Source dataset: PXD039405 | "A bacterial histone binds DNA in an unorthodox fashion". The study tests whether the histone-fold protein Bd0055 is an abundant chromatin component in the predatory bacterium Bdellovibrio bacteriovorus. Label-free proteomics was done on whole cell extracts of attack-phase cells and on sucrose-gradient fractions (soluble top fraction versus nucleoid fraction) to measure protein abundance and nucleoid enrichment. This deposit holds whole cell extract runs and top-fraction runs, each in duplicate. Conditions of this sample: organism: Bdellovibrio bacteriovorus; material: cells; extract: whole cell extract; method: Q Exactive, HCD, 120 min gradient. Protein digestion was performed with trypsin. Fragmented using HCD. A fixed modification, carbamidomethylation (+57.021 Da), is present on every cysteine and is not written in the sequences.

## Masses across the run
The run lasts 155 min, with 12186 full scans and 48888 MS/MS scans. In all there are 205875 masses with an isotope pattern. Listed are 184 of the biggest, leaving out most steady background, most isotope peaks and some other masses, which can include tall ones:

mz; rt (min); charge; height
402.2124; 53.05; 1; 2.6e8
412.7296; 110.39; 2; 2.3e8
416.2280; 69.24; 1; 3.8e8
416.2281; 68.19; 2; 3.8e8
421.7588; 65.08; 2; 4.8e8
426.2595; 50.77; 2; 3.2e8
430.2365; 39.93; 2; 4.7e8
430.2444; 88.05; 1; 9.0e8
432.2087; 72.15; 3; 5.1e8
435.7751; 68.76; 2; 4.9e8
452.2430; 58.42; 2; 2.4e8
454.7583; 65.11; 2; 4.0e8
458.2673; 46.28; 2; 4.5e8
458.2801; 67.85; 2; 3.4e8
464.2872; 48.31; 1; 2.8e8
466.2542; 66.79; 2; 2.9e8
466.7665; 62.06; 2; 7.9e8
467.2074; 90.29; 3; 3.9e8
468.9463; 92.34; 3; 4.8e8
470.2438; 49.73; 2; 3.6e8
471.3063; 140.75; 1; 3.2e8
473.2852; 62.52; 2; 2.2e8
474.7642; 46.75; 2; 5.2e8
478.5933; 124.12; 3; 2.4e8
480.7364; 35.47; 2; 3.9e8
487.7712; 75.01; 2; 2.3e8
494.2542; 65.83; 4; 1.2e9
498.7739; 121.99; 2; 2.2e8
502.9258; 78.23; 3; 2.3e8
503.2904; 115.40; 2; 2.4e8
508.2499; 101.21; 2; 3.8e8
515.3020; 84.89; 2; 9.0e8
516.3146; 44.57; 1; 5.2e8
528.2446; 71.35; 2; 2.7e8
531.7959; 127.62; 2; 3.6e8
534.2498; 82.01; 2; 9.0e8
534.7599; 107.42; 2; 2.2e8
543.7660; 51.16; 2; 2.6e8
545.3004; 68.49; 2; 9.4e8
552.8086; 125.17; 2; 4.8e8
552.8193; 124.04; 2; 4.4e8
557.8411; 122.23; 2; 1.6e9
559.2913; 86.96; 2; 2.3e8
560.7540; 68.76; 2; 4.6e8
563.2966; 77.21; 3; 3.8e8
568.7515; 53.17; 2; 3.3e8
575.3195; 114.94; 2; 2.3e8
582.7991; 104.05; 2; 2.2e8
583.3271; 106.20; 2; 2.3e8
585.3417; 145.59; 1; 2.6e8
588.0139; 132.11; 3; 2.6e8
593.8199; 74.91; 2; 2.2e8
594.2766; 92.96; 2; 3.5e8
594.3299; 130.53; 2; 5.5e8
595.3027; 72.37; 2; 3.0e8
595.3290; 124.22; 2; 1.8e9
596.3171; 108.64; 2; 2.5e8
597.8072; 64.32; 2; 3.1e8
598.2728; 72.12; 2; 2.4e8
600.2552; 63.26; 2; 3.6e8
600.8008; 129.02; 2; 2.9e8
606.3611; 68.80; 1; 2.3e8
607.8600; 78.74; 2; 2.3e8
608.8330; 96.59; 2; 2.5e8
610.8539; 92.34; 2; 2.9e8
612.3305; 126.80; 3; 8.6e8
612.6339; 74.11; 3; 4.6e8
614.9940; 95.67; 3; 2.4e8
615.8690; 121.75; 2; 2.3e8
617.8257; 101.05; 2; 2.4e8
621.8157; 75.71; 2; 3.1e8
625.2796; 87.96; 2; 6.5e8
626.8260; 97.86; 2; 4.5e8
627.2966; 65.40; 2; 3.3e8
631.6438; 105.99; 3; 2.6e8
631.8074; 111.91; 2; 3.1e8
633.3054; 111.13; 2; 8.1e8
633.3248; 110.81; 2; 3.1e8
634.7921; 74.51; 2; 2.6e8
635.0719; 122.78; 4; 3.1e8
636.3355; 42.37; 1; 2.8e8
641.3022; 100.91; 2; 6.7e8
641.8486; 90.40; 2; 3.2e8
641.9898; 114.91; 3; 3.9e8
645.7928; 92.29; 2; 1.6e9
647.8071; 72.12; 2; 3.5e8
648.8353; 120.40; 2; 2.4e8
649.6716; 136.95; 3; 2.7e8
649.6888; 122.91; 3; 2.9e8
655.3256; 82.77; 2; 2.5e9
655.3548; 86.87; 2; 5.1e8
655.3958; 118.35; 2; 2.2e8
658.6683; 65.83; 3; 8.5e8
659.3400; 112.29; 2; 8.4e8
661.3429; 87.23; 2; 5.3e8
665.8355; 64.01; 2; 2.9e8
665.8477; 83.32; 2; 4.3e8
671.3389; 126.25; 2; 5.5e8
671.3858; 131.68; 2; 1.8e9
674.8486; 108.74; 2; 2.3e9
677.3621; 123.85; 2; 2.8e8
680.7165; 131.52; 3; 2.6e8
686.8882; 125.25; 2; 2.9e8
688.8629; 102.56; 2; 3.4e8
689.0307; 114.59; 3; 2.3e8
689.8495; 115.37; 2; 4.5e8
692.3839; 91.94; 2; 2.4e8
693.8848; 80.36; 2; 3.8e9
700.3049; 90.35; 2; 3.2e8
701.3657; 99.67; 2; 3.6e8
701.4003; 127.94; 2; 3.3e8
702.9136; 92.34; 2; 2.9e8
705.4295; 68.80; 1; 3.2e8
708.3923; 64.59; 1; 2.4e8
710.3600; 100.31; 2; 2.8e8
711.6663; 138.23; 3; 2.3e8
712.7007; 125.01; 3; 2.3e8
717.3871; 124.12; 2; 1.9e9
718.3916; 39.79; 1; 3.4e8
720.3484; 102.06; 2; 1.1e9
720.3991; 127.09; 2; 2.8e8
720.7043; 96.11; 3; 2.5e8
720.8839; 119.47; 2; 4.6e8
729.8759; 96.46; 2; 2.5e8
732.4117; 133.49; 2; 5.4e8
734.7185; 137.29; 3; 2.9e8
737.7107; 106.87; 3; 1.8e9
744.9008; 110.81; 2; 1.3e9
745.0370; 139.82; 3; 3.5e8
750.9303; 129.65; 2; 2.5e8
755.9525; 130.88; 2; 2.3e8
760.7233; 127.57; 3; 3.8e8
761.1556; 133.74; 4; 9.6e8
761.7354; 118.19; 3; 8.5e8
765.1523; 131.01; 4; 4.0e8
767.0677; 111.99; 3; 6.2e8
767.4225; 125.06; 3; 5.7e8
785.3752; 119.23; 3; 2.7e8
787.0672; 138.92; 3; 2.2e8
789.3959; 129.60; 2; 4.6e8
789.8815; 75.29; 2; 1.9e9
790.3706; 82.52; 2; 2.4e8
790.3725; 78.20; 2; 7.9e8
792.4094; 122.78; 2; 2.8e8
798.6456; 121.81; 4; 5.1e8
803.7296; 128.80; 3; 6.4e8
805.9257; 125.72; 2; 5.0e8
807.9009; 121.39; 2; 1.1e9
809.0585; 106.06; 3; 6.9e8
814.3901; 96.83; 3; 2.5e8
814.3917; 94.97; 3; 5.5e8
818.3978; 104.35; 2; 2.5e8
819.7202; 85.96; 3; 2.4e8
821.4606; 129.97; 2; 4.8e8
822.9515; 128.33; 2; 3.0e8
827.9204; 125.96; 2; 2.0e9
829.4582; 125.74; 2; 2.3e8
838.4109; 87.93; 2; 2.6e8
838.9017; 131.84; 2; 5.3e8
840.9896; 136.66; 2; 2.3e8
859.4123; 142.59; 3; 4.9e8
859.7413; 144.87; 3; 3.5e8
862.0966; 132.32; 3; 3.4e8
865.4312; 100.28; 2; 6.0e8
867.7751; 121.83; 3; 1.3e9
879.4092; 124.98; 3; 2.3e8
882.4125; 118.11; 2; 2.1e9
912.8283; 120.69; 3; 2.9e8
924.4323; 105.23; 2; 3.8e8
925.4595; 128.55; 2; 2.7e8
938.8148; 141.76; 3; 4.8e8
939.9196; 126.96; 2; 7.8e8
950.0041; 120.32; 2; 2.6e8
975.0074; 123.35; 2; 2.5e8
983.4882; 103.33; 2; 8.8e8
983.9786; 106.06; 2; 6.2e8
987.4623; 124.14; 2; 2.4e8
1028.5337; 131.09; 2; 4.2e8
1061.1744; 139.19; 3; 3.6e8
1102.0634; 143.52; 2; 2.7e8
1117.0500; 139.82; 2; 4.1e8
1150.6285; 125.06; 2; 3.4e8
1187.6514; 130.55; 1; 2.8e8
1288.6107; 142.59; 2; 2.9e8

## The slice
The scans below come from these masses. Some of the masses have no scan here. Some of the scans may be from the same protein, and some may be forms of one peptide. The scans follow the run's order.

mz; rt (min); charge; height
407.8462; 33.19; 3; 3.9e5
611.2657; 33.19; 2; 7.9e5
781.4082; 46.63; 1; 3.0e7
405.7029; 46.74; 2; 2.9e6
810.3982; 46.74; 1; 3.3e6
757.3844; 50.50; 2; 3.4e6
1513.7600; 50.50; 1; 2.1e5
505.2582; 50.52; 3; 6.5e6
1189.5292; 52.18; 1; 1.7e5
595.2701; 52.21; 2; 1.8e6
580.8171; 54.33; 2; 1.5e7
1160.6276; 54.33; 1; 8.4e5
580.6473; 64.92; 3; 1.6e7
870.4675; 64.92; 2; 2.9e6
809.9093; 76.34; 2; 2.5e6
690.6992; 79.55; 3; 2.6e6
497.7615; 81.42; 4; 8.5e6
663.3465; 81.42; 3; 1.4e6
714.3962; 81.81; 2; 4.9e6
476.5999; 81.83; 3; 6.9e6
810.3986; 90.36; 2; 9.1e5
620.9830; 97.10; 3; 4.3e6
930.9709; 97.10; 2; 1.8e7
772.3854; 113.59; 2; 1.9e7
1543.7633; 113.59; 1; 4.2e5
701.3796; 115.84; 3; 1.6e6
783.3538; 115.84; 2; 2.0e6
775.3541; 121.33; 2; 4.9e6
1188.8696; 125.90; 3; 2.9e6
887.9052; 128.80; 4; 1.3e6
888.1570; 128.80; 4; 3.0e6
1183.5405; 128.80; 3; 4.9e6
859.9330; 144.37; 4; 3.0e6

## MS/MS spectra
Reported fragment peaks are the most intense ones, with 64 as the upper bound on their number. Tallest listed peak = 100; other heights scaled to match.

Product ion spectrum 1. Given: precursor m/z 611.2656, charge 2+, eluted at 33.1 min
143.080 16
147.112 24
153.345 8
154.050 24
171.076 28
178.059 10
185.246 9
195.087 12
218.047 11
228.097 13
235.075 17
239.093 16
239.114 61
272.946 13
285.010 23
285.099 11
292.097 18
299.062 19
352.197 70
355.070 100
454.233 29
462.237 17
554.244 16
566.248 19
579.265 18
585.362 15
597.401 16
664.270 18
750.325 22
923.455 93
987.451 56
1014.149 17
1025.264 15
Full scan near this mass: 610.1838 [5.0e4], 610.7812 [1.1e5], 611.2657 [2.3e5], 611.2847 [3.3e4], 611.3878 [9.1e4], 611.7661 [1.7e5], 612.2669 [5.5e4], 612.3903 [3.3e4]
Match: SM[+15.9949]GADEAHM[+15.9949]IK
Confidence in the match: 0.90
Protein: Alanine--tRNA ligase (alaS, P61698)
Fragment matches: 147.112 = y1, 171.076 = b2-CH4SO, 228.097 = b3-CH4SO, 235.075 = b2, 292.097 = b3, 579.265 = precursor-CH4SO²⁺, 923.455 = y9-CH4SO, 987.451 = y9

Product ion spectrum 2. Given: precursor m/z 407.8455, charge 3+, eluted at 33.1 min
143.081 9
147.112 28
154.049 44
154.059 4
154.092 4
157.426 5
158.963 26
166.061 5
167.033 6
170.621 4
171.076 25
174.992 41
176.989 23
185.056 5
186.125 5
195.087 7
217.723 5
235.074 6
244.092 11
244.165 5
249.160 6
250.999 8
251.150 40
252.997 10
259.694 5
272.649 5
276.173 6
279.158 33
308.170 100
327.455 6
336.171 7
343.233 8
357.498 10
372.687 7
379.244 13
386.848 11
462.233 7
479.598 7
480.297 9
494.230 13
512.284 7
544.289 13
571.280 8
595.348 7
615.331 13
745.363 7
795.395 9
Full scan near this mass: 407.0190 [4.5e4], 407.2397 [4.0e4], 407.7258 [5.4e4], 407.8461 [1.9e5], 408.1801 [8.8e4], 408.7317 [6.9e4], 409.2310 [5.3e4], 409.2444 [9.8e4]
Match: SM[+15.9949]GADEAHM[+15.9949]IK
Confidence in the match: 0.99
Protein: Alanine--tRNA ligase (alaS, P61698)
Fragment matches: 147.112 = y1, 171.076 = b2-CH4SO, 235.074 = b2, 244.092 = internal-GAD, 272.649 = y4²⁺, 308.170 = y5²⁺, 343.233 = y3-CH4SO, 372.687 = y6²⁺, 462.233 = y9-CH4SO²⁺, 494.230 = y9²⁺, 544.289 = y4, 615.331 = y5, 795.395 = y7-CH4SO

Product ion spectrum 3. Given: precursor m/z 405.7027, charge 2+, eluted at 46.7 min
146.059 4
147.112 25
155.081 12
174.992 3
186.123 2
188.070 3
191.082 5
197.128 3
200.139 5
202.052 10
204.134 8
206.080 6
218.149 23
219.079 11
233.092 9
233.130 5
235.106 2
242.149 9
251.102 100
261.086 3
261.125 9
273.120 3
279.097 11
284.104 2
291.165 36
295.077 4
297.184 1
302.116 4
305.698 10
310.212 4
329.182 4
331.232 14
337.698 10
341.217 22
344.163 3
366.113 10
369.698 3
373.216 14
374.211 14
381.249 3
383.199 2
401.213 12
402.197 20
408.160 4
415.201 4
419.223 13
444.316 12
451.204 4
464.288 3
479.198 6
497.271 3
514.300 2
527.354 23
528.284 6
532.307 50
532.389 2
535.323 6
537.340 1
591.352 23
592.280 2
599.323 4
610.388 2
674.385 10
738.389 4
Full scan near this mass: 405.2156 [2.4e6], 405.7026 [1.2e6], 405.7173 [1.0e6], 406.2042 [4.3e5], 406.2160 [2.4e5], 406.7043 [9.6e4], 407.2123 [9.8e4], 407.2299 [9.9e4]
Match: DYLQSGK
Confidence in the match: 0.99
Protein: Alanine--tRNA ligase (alaS, P61698)
Fragment matches: 147.112 = y1, 186.123 = y2-H2O, 204.134 = y2, 242.149 = internal-LQ, 251.102 = a2, 261.086 = b2-H2O, 273.120 = internal-QSG, 279.097 = b2, 291.165 = y3, 329.182 = internal-LQS, 401.213 = y4-H2O, 402.197 = y4-NH3, 419.223 = y4, 514.300 = y5-H2O, 532.307 = y5
Looks chimeric with: AM[+15.9949]M[+15.9949]LLAK (2+), giving 218.149 = y2, 219.079 = b2, 331.232 = y3, 366.113 = b3, 444.316 = y4, 479.198 = b4, 591.352 = y5, 592.280 = b5, 738.389 = y6

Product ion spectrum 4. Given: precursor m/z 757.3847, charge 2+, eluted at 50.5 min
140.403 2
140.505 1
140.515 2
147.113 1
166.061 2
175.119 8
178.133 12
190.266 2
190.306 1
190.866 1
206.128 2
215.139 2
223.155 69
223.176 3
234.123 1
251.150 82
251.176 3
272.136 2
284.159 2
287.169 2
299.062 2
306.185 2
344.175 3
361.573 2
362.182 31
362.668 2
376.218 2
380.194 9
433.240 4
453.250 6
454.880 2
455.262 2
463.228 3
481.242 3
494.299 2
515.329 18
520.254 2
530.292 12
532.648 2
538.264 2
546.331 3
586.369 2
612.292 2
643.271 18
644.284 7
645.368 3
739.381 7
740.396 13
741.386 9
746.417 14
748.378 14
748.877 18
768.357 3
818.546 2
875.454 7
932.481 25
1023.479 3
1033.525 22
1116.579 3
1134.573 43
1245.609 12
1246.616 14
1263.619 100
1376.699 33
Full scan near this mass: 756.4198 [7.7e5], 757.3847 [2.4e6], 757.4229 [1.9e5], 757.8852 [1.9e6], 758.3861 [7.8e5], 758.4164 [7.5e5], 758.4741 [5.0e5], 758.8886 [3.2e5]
Match: HLETTGETATLANR
Confidence in the match: 0.99
Protein: Alanine--tRNA ligase (alaS, P61698)
Fragment matches: 175.119 = y1, 215.139 = internal-TL, 223.155 = a2, 251.150 = b2, 272.136 = y2-NH3, 362.182 = b3-H2O, 380.194 = b3, 463.228 = b4-H2O, 481.242 = b4, 645.368 = y6, 746.417 = y7, 748.378 = precursor-H2O²⁺, 748.877 = precursor-NH3²⁺, 768.357 = b7, 875.454 = y8, 932.481 = y9, 1023.479 = b10-H2O, 1033.525 = y10, 1134.573 = y11, 1245.609 = y12-H2O, 1246.616 = y12-H2O isotope, 1263.619 = y12, 1376.699 = y13

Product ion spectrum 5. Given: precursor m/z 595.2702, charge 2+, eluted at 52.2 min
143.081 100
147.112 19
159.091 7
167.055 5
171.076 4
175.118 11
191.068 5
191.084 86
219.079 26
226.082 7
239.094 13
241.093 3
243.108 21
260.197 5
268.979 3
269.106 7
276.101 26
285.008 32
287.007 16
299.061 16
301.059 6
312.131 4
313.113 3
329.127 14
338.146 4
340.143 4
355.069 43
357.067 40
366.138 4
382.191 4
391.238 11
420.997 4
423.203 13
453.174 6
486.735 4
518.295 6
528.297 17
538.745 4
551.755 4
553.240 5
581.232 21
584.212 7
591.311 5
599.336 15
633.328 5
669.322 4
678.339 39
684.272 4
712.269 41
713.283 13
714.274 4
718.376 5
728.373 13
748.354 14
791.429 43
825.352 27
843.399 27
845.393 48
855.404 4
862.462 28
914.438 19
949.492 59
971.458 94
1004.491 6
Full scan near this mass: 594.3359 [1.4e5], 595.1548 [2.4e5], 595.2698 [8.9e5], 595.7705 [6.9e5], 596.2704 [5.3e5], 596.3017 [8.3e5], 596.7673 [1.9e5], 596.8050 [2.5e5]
Match: SMGADEAHMIK
Confidence in the match: 0.99
Protein: Alanine--tRNA ligase (alaS, P61698)
Fragment matches: 147.112 = y1, 191.084 = a2, 219.079 = b2, 260.197 = y2, 276.101 = b3, 329.127 = b4-H2O, 338.146 = internal-EAH, 340.143 = internal-AHM, 382.191 = internal-HMI, 391.238 = y3, 453.174 = internal-DEAH, 528.297 = y4, 551.755 = y10²⁺, 599.336 = y5, 728.373 = y6, 843.399 = y7, 914.438 = y8, 971.458 = y9

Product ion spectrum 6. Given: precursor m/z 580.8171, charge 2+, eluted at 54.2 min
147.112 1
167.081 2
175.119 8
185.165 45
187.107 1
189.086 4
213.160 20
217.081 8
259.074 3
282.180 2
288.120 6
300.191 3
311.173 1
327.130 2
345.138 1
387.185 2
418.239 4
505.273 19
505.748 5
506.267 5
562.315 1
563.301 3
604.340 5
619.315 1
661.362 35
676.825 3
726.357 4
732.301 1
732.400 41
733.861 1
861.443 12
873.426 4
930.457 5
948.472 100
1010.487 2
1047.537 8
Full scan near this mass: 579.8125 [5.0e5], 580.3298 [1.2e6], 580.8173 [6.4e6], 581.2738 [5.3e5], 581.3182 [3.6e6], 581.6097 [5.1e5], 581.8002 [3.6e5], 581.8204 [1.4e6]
Match: IVSEAGVSSGVR
Confidence in the match: 0.99
Protein: Alanine--tRNA ligase (alaS, P61698)
Fragment matches: 175.119 = y1, 185.165 = a2, 187.107 = internal-VS, 189.086 = internal-SE-CO, 213.160 = b2, 217.081 = internal-SE, 282.180 = b3-H2O, 288.120 = internal-SEA, 300.191 = b3, 345.138 = internal-SEAG, 387.185 = internal-VSEA, 418.239 = y4, 505.273 = y5, 604.340 = y6, 661.362 = y7, 732.400 = y8, 861.443 = y9, 930.457 = y10-H2O, 948.472 = y10, 1047.537 = y11

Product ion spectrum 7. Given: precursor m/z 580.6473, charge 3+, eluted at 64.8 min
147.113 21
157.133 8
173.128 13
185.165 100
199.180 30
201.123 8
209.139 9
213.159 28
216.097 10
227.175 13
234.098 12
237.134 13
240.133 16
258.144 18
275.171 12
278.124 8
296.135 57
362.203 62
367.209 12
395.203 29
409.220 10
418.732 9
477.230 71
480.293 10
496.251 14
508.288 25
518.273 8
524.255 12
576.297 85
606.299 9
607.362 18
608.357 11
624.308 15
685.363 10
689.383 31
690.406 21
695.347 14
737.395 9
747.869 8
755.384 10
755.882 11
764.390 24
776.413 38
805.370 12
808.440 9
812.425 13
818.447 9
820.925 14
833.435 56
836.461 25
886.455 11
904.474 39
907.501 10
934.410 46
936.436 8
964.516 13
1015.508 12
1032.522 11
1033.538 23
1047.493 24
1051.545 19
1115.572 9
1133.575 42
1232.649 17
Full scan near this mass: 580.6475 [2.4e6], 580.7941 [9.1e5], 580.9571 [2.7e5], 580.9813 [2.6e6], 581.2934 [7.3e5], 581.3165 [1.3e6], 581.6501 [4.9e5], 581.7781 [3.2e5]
Match: VLGTHVTQAGSLVDSQK
Confidence in the match: 0.99
Protein: Alanine--tRNA ligase (alaS, P61698)
Fragment matches: 147.113 = y1, 173.128 = internal-VT-CO, 185.165 = a2, 201.123 = internal-VT, 209.139 = internal-HV-CO, 213.159 = b2, 216.097 = internal-SQ, 237.134 = internal-HV, 258.144 = y2-NH3, 275.171 = y2, 278.124 = internal-GTH-H2O, 296.135 = internal-GTH, 362.203 = y3, 395.203 = internal-GTHV, 409.220 = internal-LGTH, 418.732 = b8²⁺, 477.230 = y4, 480.293 = a5, 508.288 = b5, 576.297 = y5, 607.362 = b6, 685.363 = y13²⁺, 689.383 = y6, 755.384 = y15-H2O²⁺, 755.882 = y15-NH3²⁺, 764.390 = y15²⁺, 776.413 = y7, 812.425 = y16-NH3²⁺, 818.447 = b8-H2O, 820.925 = y16²⁺, 833.435 = y8, 836.461 = b8, 886.455 = y9-H2O, 904.474 = y9, 907.501 = b9, 964.516 = b10, 1015.508 = y10-NH3, 1032.522 = y10, 1033.538 = b11-H2O, 1051.545 = b11, 1115.572 = y11-H2O, 1133.575 = y11, 1232.649 = y12

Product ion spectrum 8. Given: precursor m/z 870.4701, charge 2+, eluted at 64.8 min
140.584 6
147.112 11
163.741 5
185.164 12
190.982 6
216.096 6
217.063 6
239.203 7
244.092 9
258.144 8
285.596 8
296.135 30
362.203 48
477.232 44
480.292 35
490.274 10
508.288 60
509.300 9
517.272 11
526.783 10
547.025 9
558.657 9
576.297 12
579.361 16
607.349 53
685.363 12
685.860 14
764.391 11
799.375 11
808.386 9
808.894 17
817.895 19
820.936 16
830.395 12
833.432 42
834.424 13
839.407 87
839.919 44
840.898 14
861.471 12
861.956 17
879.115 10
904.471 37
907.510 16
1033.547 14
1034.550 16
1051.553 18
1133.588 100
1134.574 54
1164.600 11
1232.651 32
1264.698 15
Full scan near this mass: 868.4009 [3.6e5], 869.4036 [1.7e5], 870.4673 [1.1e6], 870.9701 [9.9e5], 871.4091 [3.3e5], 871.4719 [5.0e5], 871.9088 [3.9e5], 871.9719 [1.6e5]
Same neutral mass as scan 7, in a different charge state and at about the same time. Recurring here: that scan's y5, y8, y9, y11, y12, y13²⁺, y15²⁺ and y16²⁺.
Match: VLGTHVTQAGSLVDSQK
Confidence in the match: 0.99
Protein: Alanine--tRNA ligase (alaS, P61698)
Fragment matches: 147.112 = y1, 185.164 = a2, 216.096 = internal-SQ, 258.144 = y2-NH3, 296.135 = internal-GTH, 362.203 = y3, 477.232 = y4, 480.292 = a5, 490.274 = b5-H2O, 508.288 = b5, 517.272 = b11-H2O²⁺, 576.297 = y5, 579.361 = a6, 607.349 = b6, 685.363 = y13²⁺, 685.860 = y13²⁺ isotope, 764.391 = y15²⁺, 820.936 = y16²⁺, 833.432 = y8, 861.471 = precursor-H2O²⁺, 861.956 = precursor-NH3²⁺, 904.471 = y9, 907.510 = b9, 1033.547 = b11-H2O, 1034.550 = b11-H2O isotope, 1051.553 = b11, 1133.588 = y11, 1232.651 = y12

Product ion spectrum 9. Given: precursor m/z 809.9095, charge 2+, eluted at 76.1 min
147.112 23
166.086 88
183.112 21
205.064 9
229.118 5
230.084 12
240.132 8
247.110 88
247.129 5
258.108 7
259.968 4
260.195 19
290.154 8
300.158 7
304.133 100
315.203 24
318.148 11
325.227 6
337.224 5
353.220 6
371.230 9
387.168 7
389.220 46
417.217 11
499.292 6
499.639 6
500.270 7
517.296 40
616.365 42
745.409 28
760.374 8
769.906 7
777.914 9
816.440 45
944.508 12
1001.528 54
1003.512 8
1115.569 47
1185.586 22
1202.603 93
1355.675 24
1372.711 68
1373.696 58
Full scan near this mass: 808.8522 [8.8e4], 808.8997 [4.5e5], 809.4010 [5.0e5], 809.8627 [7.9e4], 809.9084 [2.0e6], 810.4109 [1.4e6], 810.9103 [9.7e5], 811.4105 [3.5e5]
Match: VM[+15.9949]GLSNGQAEVQELK
Confidence in the match: 0.99
Protein: Alanine--tRNA ligase (alaS, P61698)
Fragment matches: 147.112 = y1, 183.112 = b2-CH4SO, 205.064 = internal-M[+15.9949]G, 229.118 = internal-EV, 240.132 = b3-CH4SO, 247.110 = b2, 258.108 = internal-QE, 260.195 = y2, 300.158 = internal-AEV, 304.133 = b3, 318.148 = internal-M[+15.9949]GL, 353.220 = b4-CH4SO, 371.230 = y3-H2O, 389.220 = a4, 417.217 = b4, 499.292 = y4-H2O, 500.270 = y4-NH3, 517.296 = y4, 616.365 = y5, 745.409 = y6, 760.374 = y14²⁺, 777.914 = precursor-CH4SO²⁺, 816.440 = y7, 944.508 = y8, 1001.528 = y9, 1115.569 = y10, 1185.586 = y11-NH3, 1202.603 = y11, 1355.675 = y13-NH3, 1372.711 = y13

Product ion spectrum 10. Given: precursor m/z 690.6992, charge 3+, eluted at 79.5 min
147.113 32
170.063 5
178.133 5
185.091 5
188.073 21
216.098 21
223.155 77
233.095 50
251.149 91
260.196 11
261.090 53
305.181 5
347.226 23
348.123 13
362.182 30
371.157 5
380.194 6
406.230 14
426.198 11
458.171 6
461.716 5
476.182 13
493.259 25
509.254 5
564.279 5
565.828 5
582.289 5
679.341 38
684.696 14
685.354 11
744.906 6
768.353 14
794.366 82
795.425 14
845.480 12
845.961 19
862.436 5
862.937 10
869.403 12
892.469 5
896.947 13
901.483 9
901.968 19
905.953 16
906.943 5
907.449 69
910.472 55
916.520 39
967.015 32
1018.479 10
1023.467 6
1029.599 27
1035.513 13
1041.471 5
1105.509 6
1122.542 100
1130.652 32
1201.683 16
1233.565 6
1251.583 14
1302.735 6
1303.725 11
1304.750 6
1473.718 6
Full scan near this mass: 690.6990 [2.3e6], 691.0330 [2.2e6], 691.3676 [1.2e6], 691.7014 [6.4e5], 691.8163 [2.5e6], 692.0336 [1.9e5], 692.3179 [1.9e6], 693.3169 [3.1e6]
Relative to scan 4, this peptide measures about 556.32 Da heavier. Recurring here: scan 4's b2, b3 and b7. Shifted by that mass: scan 4's y6 to 1201.683 (y11 here), y7 to 1302.735 (y12 here).
Match: HLETTGETATLANRVESLK
Confidence in the match: 0.99
Protein: Alanine--tRNA ligase (alaS, P61698)
Fragment matches: 147.113 = y1, 223.155 = a2, 251.149 = b2, 260.196 = y2, 347.226 = y3, 362.182 = b3-H2O, 380.194 = b3, 426.198 = b8-H2O²⁺, 461.716 = b9-H2O²⁺, 564.279 = b5-H2O, 565.828 = y10²⁺, 582.289 = b5, 684.696 = precursor-H2O³⁺, 744.906 = y14²⁺, 768.353 = b7, 795.425 = y15²⁺, 845.480 = y7, 845.961 = y16²⁺, 862.436 = b16²⁺, 869.403 = b8, 896.947 = b17-H2O²⁺, 901.483 = y17-H2O²⁺, 901.968 = y17-NH3²⁺, 905.953 = b17²⁺, 910.472 = y17²⁺, 916.520 = y8, 967.015 = y18²⁺, 1023.467 = b10-H2O, 1029.599 = y9, 1041.471 = b10, 1130.652 = y10, 1201.683 = y11, 1302.735 = y12

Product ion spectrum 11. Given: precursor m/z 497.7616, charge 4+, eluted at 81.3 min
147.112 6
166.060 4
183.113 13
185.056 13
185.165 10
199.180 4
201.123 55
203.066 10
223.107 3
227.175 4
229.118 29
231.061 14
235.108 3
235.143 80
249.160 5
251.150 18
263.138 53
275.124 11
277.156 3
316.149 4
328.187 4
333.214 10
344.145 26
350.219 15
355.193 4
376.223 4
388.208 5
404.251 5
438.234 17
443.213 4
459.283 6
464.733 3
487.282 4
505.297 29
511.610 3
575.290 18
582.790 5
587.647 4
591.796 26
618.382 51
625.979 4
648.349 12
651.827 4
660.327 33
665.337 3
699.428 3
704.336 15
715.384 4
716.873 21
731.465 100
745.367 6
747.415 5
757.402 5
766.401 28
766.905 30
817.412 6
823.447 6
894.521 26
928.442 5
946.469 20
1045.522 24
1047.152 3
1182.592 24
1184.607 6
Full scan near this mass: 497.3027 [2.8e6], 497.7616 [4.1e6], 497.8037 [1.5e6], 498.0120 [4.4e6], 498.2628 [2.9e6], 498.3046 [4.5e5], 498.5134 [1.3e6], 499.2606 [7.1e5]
Match: IDDIVLHHVEIEHGSFK
Confidence in the match: 0.99
Protein: Alanine--tRNA ligase (alaS, P61698)
Fragment matches: 147.112 = y1, 201.123 = a2, 203.066 = internal-DD-CO, 229.118 = b2, 231.061 = internal-DD, 235.108 = internal-SF, 251.150 = internal-LH, 275.124 = internal-HH, 277.156 = y2-NH3, 316.149 = a3, 328.187 = internal-DIV, 344.145 = b3, 350.219 = internal-VLH, 388.208 = internal-LHH, 438.234 = y4, 443.213 = internal-DDIV, 464.733 = y8-H2O²⁺, 575.290 = y5, 582.790 = y10-H2O²⁺, 591.796 = y10²⁺, 660.327 = y11²⁺, 704.336 = y6, 716.873 = y12²⁺, 757.402 = y13-H2O²⁺, 766.401 = y13²⁺, 766.905 = y13²⁺ isotope, 817.412 = y7, 928.442 = y8-H2O, 946.469 = y8, 1045.522 = y9, 1182.592 = y10
Looks chimeric with: VYIITASVK (2+), giving 263.138 = b2, 333.214 = y3, 376.223 = b3, 404.251 = y4, 505.297 = y5, 618.382 = y6, 731.465 = y7, 894.521 = y8

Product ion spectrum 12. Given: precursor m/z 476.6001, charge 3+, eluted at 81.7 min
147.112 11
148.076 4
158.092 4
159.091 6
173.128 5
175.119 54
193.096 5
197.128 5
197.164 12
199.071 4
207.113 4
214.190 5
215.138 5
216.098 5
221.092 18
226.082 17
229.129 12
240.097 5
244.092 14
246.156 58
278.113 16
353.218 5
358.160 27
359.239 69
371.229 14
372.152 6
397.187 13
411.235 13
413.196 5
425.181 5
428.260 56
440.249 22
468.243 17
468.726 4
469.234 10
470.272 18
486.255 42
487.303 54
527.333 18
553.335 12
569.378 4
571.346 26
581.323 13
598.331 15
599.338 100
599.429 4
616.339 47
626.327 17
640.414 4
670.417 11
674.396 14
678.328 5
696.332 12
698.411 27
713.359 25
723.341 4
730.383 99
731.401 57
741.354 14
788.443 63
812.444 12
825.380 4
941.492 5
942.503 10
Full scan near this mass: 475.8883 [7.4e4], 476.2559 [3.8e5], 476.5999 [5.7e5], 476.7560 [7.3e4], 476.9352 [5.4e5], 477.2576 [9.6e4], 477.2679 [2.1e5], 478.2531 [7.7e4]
Match: KIEDLVNEQIAR
Confidence in the match: 0.99
Protein: Alanine--tRNA ligase (alaS, P61698)
Fragment matches: 158.092 = y1-NH3, 175.119 = y1, 214.190 = a2, 216.098 = internal-NE-CO, 226.082 = internal-NE-H2O, 229.129 = y2-NH3, 244.092 = internal-NE, 246.156 = y2, 353.218 = b3-H2O, 358.160 = internal-IED, 359.239 = y3, 371.229 = b3, 372.152 = internal-NEQ, 468.243 = b4-H2O, 470.272 = y4-NH3, 486.255 = b4, 487.303 = y4, 571.346 = a5, 581.323 = b5-H2O, 598.331 = y5-H2O, 599.338 = b5, 616.339 = y5, 698.411 = b6, 713.359 = y6-NH3, 730.383 = y6, 812.444 = b7, 941.492 = b8

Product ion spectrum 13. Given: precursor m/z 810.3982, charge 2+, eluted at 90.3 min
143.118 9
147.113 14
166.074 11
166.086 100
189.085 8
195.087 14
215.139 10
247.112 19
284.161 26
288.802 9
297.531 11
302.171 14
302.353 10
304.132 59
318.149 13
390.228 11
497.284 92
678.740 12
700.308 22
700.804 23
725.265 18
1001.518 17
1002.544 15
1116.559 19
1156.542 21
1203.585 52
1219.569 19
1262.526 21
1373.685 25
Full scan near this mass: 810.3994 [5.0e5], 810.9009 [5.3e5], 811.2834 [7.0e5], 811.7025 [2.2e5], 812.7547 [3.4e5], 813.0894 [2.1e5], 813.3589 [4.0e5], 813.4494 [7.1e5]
Relative to scan 9, the neutral mass is about 0.98 Da heavier. The peaks in common include that scan's b2, b3, y1 and y9. Shifted by that mass: that scan's y10 to 1116.559, y11 to 1203.585, y13 to 1373.685.
Match: VM[+15.9949]GLSN[+0.9840]GQAEVQELK
Confidence in the match: 0.85
Not ruled out: something unlisted [0.15]
Protein: Alanine--tRNA ligase (alaS, P61698)
Fragment matches: 147.113 = y1, 247.112 = b2, 304.132 = b3, 318.149 = internal-M[+15.9949]GL, 1001.518 = y9, 1116.559 = y10, 1203.585 = y11, 1373.685 = y13

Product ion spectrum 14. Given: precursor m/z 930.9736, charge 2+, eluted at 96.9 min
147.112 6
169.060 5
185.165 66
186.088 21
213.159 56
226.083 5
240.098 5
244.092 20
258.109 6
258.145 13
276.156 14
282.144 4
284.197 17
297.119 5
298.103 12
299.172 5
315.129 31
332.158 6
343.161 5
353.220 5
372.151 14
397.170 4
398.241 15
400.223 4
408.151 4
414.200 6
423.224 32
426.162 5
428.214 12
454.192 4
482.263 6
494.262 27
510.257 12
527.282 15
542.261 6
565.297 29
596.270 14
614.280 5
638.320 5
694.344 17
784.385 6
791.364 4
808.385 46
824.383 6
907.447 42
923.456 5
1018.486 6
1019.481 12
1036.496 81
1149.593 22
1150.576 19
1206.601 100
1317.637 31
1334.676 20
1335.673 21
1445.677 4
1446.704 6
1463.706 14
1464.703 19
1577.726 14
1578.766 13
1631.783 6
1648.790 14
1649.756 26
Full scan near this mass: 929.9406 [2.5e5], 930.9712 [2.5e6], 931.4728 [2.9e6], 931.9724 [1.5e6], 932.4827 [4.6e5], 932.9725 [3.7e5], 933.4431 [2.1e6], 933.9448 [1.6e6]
Match: VIANEQGIEVNEAAFEK
Confidence in the match: 0.99
Protein: Alanine--tRNA ligase (alaS, P61698)
Fragment matches: 147.112 = y1, 185.165 = a2, 186.088 = internal-AN, 213.159 = b2, 226.083 = internal-NE-H2O, 240.098 = internal-EQ-H2O, 244.092 = internal-NE, 258.109 = internal-EQ, 258.145 = y2-H2O, 276.156 = y2, 284.197 = b3, 297.119 = internal-ANE-H2O, 299.172 = internal-IAN, 315.129 = internal-ANE, 343.161 = internal-EVN, 372.151 = internal-NEQ, 398.241 = b4, 414.200 = internal-VNEA, 423.224 = y3, 428.214 = internal-IANE, 494.262 = y4, 510.257 = b5-NH3, 527.282 = b5, 565.297 = y5, 638.320 = b6-NH3, 694.344 = y6, 791.364 = y7-NH3, 808.385 = y7, 907.447 = y8, 1018.486 = y9-H2O, 1019.481 = y9-NH3, 1036.496 = y9, 1149.593 = y10, 1150.576 = b11-NH3, 1206.601 = y11, 1317.637 = y12-NH3, 1334.676 = y12, 1335.673 = y12 isotope, 1445.677 = y13-H2O, 1463.706 = y13, 1464.703 = y13 isotope, 1577.726 = y14, 1648.790 = y15

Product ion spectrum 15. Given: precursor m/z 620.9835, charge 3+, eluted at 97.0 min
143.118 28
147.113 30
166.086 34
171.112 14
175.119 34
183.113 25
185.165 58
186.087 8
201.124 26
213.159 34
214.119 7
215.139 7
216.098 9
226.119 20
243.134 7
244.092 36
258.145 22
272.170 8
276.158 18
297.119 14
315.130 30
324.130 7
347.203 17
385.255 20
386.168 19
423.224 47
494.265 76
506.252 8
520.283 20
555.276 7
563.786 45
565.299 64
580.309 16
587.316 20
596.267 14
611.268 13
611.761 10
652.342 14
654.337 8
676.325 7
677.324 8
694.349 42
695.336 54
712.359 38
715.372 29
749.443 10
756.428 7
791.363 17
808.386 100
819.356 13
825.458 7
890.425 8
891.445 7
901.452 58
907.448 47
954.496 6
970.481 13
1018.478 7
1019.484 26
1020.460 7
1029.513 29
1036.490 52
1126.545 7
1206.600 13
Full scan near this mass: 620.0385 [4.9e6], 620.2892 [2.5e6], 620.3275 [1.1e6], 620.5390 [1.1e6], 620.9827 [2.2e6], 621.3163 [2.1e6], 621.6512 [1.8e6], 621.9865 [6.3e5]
The same neutral mass as scan 14, at another charge and at about the same time. The peaks in common include scan 14's y3, y4, y5, y6, y7, y8, y9 and y11.
Match: VIANEQGIEVNEAAFEK
Confidence in the match: 0.99
Protein: Alanine--tRNA ligase (alaS, P61698)
Fragment matches: 143.118 = internal-GI-CO, 147.113 = y1, 171.112 = internal-GI, 185.165 = a2, 186.087 = internal-AN, 213.159 = b2, 214.119 = internal-VN, 215.139 = internal-IE-CO, 216.098 = internal-NE-CO, 243.134 = internal-IE, 244.092 = internal-NE, 258.145 = y2-H2O, 276.158 = y2, 297.119 = internal-ANE-H2O, 315.130 = internal-ANE, 386.168 = internal-NEAA, 423.224 = y3, 494.265 = y4, 565.299 = y5, 676.325 = y6-H2O, 677.324 = y6-NH3, 694.349 = y6, 695.336 = b7-NH3, 712.359 = b7, 791.363 = y7-NH3, 808.386 = y7, 825.458 = b8, 890.425 = y8-NH3, 907.448 = y8, 954.496 = b9, 1018.478 = y9-H2O, 1019.484 = y9-NH3, 1036.490 = y9, 1206.600 = y11

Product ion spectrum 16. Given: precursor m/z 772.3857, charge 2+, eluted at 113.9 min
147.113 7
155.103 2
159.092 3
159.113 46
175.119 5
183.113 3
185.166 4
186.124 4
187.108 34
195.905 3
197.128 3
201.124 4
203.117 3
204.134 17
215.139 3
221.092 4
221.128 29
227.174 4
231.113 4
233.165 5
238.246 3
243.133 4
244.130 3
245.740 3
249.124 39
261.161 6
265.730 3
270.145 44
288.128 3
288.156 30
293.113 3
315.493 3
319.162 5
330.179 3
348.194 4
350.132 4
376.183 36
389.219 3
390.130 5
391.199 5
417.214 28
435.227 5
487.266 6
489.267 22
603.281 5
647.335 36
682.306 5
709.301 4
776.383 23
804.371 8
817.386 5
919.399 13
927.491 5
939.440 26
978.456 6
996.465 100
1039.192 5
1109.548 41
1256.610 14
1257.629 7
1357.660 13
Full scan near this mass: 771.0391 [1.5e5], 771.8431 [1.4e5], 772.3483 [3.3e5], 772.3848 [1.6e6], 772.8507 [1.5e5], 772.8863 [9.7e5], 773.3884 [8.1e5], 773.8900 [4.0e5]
Match: SVTFLGYEGTIGDGK
Confidence in the match: 0.99
Protein: Alanine--tRNA ligase (alaS, P61698)
Fragment matches: 147.113 = y1, 159.113 = a2, 183.113 = internal-VT-H2O, 186.124 = y2-H2O, 187.108 = b2, 197.128 = internal-TI-H2O, 201.124 = internal-VT, 204.134 = y2, 215.139 = internal-TI, 221.092 = internal-GY, 221.128 = internal-TF-CO, 231.113 = internal-TF-H2O, 233.165 = internal-FL-CO, 249.124 = internal-TF, 261.161 = internal-FL, 270.145 = b3-H2O, 288.156 = b3, 293.113 = internal-YE, 319.162 = y3, 330.179 = internal-VTF-H2O, 348.194 = internal-VTF, 350.132 = internal-GYE, 376.183 = y4, 417.214 = b4-H2O, 435.227 = b4, 489.267 = y5, 647.335 = y7, 776.383 = y8, 939.440 = y9, 978.456 = y10-H2O, 996.465 = y10, 1109.548 = y11, 1256.610 = y12, 1357.660 = y13

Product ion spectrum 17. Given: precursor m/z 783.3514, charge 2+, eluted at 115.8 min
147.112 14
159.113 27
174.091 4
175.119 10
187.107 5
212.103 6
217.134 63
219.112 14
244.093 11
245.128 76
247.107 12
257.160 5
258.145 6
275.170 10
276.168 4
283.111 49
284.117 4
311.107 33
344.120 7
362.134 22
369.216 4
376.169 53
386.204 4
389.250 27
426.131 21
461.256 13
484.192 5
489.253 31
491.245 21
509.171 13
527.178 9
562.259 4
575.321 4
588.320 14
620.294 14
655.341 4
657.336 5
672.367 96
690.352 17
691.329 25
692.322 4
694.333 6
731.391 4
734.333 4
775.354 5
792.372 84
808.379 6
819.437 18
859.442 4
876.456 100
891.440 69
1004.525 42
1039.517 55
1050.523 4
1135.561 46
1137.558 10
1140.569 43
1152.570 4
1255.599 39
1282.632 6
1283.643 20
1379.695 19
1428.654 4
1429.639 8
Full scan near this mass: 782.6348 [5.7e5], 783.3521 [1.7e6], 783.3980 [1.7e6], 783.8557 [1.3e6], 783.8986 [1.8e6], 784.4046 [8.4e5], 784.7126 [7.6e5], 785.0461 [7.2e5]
Match: M[+15.9949]YDTYGFPADLTR
Confidence in the match: 0.99
Protein: Alanine--tRNA ligase (alaS, P61698)
Fragment matches: 175.119 = y1, 247.107 = b2-CH4SO, 276.168 = y2, 283.111 = a2, 311.107 = b2, 362.134 = b3-CH4SO, 389.250 = y3, 426.131 = b3, 509.171 = b4-H2O, 527.178 = b4, 575.321 = y5, 655.341 = y6-NH3, 672.367 = y6, 819.437 = y7, 859.442 = y8-NH3, 876.456 = y8, 1039.517 = y9, 1140.569 = y10, 1255.599 = y11

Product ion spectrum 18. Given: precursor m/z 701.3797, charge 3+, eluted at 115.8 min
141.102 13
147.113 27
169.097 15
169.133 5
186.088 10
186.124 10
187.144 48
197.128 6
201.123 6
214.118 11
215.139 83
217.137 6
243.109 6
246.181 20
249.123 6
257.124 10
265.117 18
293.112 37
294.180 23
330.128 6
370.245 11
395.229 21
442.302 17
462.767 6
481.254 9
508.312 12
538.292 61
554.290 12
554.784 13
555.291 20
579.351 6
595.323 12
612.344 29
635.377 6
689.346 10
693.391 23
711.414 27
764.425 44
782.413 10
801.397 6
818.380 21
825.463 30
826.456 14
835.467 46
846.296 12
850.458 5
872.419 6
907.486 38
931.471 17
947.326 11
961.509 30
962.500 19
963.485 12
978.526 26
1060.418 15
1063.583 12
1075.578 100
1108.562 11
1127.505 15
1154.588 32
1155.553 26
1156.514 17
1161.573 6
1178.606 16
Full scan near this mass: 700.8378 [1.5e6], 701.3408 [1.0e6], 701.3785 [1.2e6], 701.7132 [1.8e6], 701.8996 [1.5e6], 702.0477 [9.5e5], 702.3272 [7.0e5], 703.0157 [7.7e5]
Match: KLQGGQVNVDDLAANALTFK
Confidence in the match: 0.99
Protein: Alanine--tRNA ligase (alaS, P61698)
Fragment matches: 147.113 = y1, 243.109 = internal-QGG, 257.124 = internal-AAN, 294.180 = y2, 330.128 = internal-VDD, 370.245 = b3, 395.229 = y3, 462.767 = b9²⁺, 508.312 = y4, 579.351 = y5, 595.323 = b6-NH3, 612.344 = b6, 693.391 = y6, 711.414 = b7, 764.425 = y7, 825.463 = b8, 835.467 = y8, 1063.583 = y10, 1154.588 = b11, 1161.573 = y11-NH3, 1178.606 = y11

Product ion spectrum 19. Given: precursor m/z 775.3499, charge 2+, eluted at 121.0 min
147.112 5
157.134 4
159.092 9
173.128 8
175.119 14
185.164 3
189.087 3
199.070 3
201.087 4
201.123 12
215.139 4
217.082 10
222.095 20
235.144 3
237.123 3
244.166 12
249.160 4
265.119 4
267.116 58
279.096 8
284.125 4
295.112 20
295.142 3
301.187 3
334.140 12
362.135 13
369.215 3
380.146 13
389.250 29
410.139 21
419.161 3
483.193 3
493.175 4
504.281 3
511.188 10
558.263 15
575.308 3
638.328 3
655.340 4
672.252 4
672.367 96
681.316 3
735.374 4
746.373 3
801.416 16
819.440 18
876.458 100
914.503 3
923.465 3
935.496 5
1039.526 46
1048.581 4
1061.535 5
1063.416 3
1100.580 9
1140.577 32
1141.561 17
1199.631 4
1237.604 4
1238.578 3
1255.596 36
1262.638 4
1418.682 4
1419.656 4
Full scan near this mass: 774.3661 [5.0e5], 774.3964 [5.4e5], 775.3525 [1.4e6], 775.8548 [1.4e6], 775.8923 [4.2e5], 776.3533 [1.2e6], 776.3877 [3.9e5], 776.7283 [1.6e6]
Compared with scan 17, the neutral mass is about 16.00 Da lighter. Shared peaks include that scan's y3, y5, y6, y7, y8, y9, y10 and y11. Shifted by that mass: that scan's b2 to 295.112, b3 to 410.139.
Match: MYDTYGFPADLTR
Confidence in the match: 0.99
Protein: Alanine--tRNA ligase (alaS, P61698)
Fragment matches: 175.119 = y1, 189.087 = internal-DT-CO, 199.070 = internal-DT-H2O, 215.139 = internal-LT, 217.082 = internal-DT, 237.123 = internal-TY-CO, 265.119 = internal-TY, 267.116 = a2, 279.096 = internal-YD, 284.125 = internal-PAD, 295.112 = b2, 362.135 = internal-YDT-H2O, 380.146 = internal-YDT, 389.250 = y3, 410.139 = b3, 483.193 = a4, 493.175 = b4-H2O, 504.281 = y4, 511.188 = b4, 575.308 = y5, 655.340 = y6-NH3, 672.367 = y6, 801.416 = y7-H2O, 819.440 = y7, 876.458 = y8, 1039.526 = y9, 1140.577 = y10, 1237.604 = y11-H2O, 1238.578 = y11-NH3, 1255.596 = y11, 1418.682 = y12

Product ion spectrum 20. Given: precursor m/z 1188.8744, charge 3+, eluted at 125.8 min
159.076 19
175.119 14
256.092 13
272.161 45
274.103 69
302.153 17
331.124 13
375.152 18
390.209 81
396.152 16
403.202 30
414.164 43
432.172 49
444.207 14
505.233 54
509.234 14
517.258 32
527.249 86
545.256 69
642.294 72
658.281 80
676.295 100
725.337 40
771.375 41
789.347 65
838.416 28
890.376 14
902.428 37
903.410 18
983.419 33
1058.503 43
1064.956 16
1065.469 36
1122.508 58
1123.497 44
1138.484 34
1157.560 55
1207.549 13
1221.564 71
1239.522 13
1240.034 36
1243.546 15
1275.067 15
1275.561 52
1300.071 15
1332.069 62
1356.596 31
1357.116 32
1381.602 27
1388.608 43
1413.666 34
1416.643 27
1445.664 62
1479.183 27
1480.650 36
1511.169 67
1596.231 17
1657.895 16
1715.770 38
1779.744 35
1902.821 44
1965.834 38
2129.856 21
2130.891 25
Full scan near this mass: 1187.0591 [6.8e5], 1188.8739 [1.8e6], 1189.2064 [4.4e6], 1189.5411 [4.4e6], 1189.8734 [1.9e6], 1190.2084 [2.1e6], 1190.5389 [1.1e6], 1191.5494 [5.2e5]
Match: TGDTGLMILNATTFYGEGGGQSGDVGYIM[+15.9949]HDTNR
Confidence in the match: 0.99
Protein: Alanine--tRNA ligase (alaS, P61698)
Fragment matches: 159.076 = b2, 175.119 = y1, 256.092 = b3-H2O, 272.161 = internal-TGL, 274.103 = b3, 302.153 = internal-GLM, 331.124 = internal-DTN, 375.152 = b4, 390.209 = y3, 403.202 = internal-TGLM, 414.164 = b5-H2O, 432.172 = b5, 505.233 = y4, 517.258 = a6, 527.249 = b6-H2O, 545.256 = b6, 642.294 = y5, 658.281 = b7-H2O, 676.295 = b7, 771.375 = b8-H2O, 838.416 = y7-CH4SO, 890.376 = y17²⁺, 902.428 = y7, 983.419 = y19²⁺, 1058.503 = y9-CH4SO, 1064.956 = y20²⁺, 1065.469 = y8, 1122.508 = y9, 1138.484 = y21²⁺, 1157.560 = y10-CH4SO, 1221.564 = y10, 1239.522 = y23²⁺, 1240.034 = y23²⁺ isotope, 1275.067 = y24²⁺, 1300.071 = y25-CH4SO²⁺, 1332.069 = y25²⁺, 1388.608 = y26²⁺, 1416.643 = y13-CH4SO, 1480.650 = y13, 1715.770 = y17-CH4SO, 1779.744 = y17, 1965.834 = y19

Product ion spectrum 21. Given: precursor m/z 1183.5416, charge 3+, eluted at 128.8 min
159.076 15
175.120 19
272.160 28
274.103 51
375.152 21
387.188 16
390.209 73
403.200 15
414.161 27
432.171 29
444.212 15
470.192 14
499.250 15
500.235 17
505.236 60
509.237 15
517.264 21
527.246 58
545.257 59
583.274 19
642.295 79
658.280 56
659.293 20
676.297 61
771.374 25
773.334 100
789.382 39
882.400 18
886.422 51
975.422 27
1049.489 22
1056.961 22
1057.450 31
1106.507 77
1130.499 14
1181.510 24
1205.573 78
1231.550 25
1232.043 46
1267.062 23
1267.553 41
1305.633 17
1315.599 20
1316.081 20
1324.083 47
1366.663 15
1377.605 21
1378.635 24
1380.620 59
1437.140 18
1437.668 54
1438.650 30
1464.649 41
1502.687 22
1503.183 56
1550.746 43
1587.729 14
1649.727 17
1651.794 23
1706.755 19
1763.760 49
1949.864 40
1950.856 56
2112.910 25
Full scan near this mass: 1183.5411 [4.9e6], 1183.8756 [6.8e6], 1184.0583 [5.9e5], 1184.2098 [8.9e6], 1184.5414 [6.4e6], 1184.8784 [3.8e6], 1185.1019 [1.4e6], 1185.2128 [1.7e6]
Against scan 20, this peptide measures about 16.00 Da lighter. The peaks in common include scan 20's b4, b5, b6, b7, y1, y3, y4 and y5. Moved by the same mass: scan 20's y7 to 886.422, y8 to 1049.489, y9 to 1106.507, y10 to 1205.573, y13 to 1464.649.
Match: TGDTGLMILNATTFYGEGGGQSGDVGYIMHDTNR
Confidence in the match: 0.99
Protein: Alanine--tRNA ligase (alaS, P61698)
Fragment matches: 159.076 = b2, 175.120 = y1, 272.160 = internal-TGL, 274.103 = b3, 375.152 = b4, 387.188 = internal-DTGL, 390.209 = y3, 403.200 = internal-TGLM, 414.161 = b5-H2O, 432.171 = b5, 505.236 = y4, 517.264 = a6, 527.246 = b6-H2O, 545.257 = b6, 642.295 = y5, 658.280 = b7-H2O, 676.297 = b7, 771.374 = b8-H2O, 773.334 = y6, 789.382 = b8, 882.400 = y17²⁺, 886.422 = y7, 975.422 = y19²⁺, 1049.489 = y8, 1056.961 = y20²⁺, 1106.507 = y9, 1130.499 = y21²⁺, 1205.573 = y10, 1231.550 = y23²⁺, 1232.043 = y23²⁺ isotope, 1267.062 = y24²⁺, 1267.553 = y24²⁺ isotope, 1324.083 = y25²⁺, 1377.605 = y12, 1380.620 = y26²⁺, 1437.140 = y27²⁺, 1464.649 = y13, 1502.687 = y28²⁺, 1503.183 = y28²⁺ isotope, 1587.729 = y30²⁺, 1649.727 = y15, 1706.755 = y16, 1763.760 = y17, 1949.864 = y19, 1950.856 = y19 isotope, 2112.910 = y20

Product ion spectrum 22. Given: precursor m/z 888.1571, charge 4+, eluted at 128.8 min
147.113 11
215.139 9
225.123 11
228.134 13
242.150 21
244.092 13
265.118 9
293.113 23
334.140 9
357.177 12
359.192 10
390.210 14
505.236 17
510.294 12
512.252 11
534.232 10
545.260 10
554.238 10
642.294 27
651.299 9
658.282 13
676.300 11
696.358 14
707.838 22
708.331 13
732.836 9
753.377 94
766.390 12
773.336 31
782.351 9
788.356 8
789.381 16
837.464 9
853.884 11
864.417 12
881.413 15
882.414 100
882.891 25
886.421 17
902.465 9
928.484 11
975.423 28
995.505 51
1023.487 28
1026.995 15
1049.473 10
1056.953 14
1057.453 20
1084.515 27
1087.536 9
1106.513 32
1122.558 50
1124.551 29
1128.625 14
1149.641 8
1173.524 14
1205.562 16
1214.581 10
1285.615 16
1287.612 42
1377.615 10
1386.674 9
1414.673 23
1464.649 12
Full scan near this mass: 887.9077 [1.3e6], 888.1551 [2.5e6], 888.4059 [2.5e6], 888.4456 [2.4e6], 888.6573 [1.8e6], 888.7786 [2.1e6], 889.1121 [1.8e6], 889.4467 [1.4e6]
Match: TGDTGLMILNATTFYGEGGGQSGDVGYIMHDTNR with an M+1 precursor
Confidence in the match: 0.98
Protein: Alanine--tRNA ligase (alaS, P61698)
Fragment matches: 244.092 = internal-GEG, 390.210 = y3, 505.236 = y4, 545.260 = b6, 642.294 = y5, 658.282 = b7-H2O, 676.300 = b7, 732.836 = y13²⁺, 773.336 = y6, 788.356 = y14-NH3²⁺, 789.381 = b8, 853.884 = y16²⁺, 886.421 = y7, 902.465 = b9, 975.423 = y19²⁺, 1049.473 = y8, 1056.953 = y20²⁺, 1057.453 = y20²⁺ isotope, 1087.536 = b11, 1106.513 = y9, 1205.562 = y10, 1377.615 = y12, 1464.649 = y13

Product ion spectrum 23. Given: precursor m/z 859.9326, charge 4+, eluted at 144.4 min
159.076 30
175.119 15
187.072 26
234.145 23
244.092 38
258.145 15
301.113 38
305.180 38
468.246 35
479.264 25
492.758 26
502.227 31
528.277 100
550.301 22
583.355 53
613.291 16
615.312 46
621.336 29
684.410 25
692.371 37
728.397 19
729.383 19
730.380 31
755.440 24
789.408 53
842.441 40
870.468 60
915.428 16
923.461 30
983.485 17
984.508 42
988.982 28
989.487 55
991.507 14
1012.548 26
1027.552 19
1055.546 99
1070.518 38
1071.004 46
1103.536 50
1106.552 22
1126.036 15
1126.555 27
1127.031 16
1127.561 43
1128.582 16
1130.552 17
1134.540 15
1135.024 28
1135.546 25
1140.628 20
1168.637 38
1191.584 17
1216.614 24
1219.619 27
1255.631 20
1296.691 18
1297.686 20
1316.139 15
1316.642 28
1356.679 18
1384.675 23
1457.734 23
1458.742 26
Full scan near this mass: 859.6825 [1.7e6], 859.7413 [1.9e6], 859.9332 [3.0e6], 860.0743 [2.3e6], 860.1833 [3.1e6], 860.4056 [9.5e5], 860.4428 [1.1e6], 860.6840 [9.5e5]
Match: RIEAITADNALQYMMSAVTHLDDALAAAGFQK with an M+1 precursor
Confidence in the match: 0.99
Protein: Alanine--tRNA ligase (alaS, P61698)
Fragment matches: 159.076 = internal-SA, 187.072 = internal-AD, 258.145 = y2-NH3, 301.113 = internal-ADN, 479.264 = y4, 492.758 = b9²⁺, 528.277 = b10²⁺, 550.301 = y5, 583.355 = b5, 621.336 = y6, 684.410 = b6, 692.371 = y7, 729.383 = y14²⁺, 730.380 = b13²⁺, 755.440 = b7, 870.468 = b8, 923.461 = y18²⁺, 984.508 = b9, 988.982 = y19²⁺, 989.487 = y28³⁺, 991.507 = y10, 1027.552 = a10, 1055.546 = b10, 1070.518 = y20²⁺, 1106.552 = y11, 1126.036 = y21-NH3²⁺, 1134.540 = y21²⁺, 1168.637 = b11, 1219.619 = y12, 1296.691 = b12, 1297.686 = b12 isotope, 1316.139 = b24²⁺, 1316.642 = b24²⁺ isotope, 1356.679 = y13, 1457.734 = y14, 1458.742 = y14 isotope

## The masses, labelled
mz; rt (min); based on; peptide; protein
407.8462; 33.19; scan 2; SM[+15.9949]GADEAHM[+15.9949]IK; alaS
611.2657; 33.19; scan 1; SM[+15.9949]GADEAHM[+15.9949]IK; alaS
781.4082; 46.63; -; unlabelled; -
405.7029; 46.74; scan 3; DYLQSGK; alaS
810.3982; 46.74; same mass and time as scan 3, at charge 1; DYLQSGK; alaS
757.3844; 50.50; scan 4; HLETTGETATLANR; alaS
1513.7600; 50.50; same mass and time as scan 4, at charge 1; HLETTGETATLANR; alaS
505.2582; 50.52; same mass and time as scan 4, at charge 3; HLETTGETATLANR; alaS
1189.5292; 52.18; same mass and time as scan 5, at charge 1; SMGADEAHMIK; alaS
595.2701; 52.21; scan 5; SMGADEAHMIK; alaS
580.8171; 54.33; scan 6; IVSEAGVSSGVR; alaS
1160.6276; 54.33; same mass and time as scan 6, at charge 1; IVSEAGVSSGVR; alaS
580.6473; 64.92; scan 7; VLGTHVTQAGSLVDSQK; alaS
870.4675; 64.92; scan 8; VLGTHVTQAGSLVDSQK; alaS
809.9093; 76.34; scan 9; VM[+15.9949]GLSNGQAEVQELK; alaS
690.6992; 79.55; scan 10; HLETTGETATLANRVESLK; alaS
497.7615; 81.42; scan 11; IDDIVLHHVEIEHGSFK; alaS
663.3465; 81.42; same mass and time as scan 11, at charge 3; IDDIVLHHVEIEHGSFK; alaS
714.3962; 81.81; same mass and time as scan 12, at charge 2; KIEDLVNEQIAR; alaS
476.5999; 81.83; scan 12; KIEDLVNEQIAR; alaS
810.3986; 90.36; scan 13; VM[+15.9949]GLSN[+0.9840]GQAEVQELK; alaS
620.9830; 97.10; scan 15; VIANEQGIEVNEAAFEK; alaS
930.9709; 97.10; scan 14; VIANEQGIEVNEAAFEK; alaS
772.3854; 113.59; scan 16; SVTFLGYEGTIGDGK; alaS
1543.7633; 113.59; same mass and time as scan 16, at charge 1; SVTFLGYEGTIGDGK; alaS
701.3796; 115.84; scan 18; KLQGGQVNVDDLAANALTFK; alaS
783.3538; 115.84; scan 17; M[+15.9949]YDTYGFPADLTR; alaS
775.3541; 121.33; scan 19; MYDTYGFPADLTR; alaS
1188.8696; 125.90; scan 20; TGDTGLMILNATTFYGEGGGQSGDVGYIM[+15.9949]HDTNR; alaS
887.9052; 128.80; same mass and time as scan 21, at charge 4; TGDTGLMILNATTFYGEGGGQSGDVGYIMHDTNR; alaS
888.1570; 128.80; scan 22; TGDTGLMILNATTFYGEGGGQSGDVGYIMHDTNR with an M+1 precursor; alaS
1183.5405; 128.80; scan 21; TGDTGLMILNATTFYGEGGGQSGDVGYIMHDTNR; alaS
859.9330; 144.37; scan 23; RIEAITADNALQYMMSAVTHLDDALAAAGFQK with an M+1 precursor; alaS

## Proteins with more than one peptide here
- Scans 1, 2, 3, 4, 5, 6, 7, 8, 9, 10, 11, 12, 13, 14, 15, 16, 17, 18, 19, 20, 21, 22 and 23: 15 peptides of Alanine--tRNA ligase (alaS, P61698). These scans cover residues 405-434, 451-461, 465-535, 544-560, 594-610, 628-639, 699-742, 749-767 and 779-798 of its 907 residues.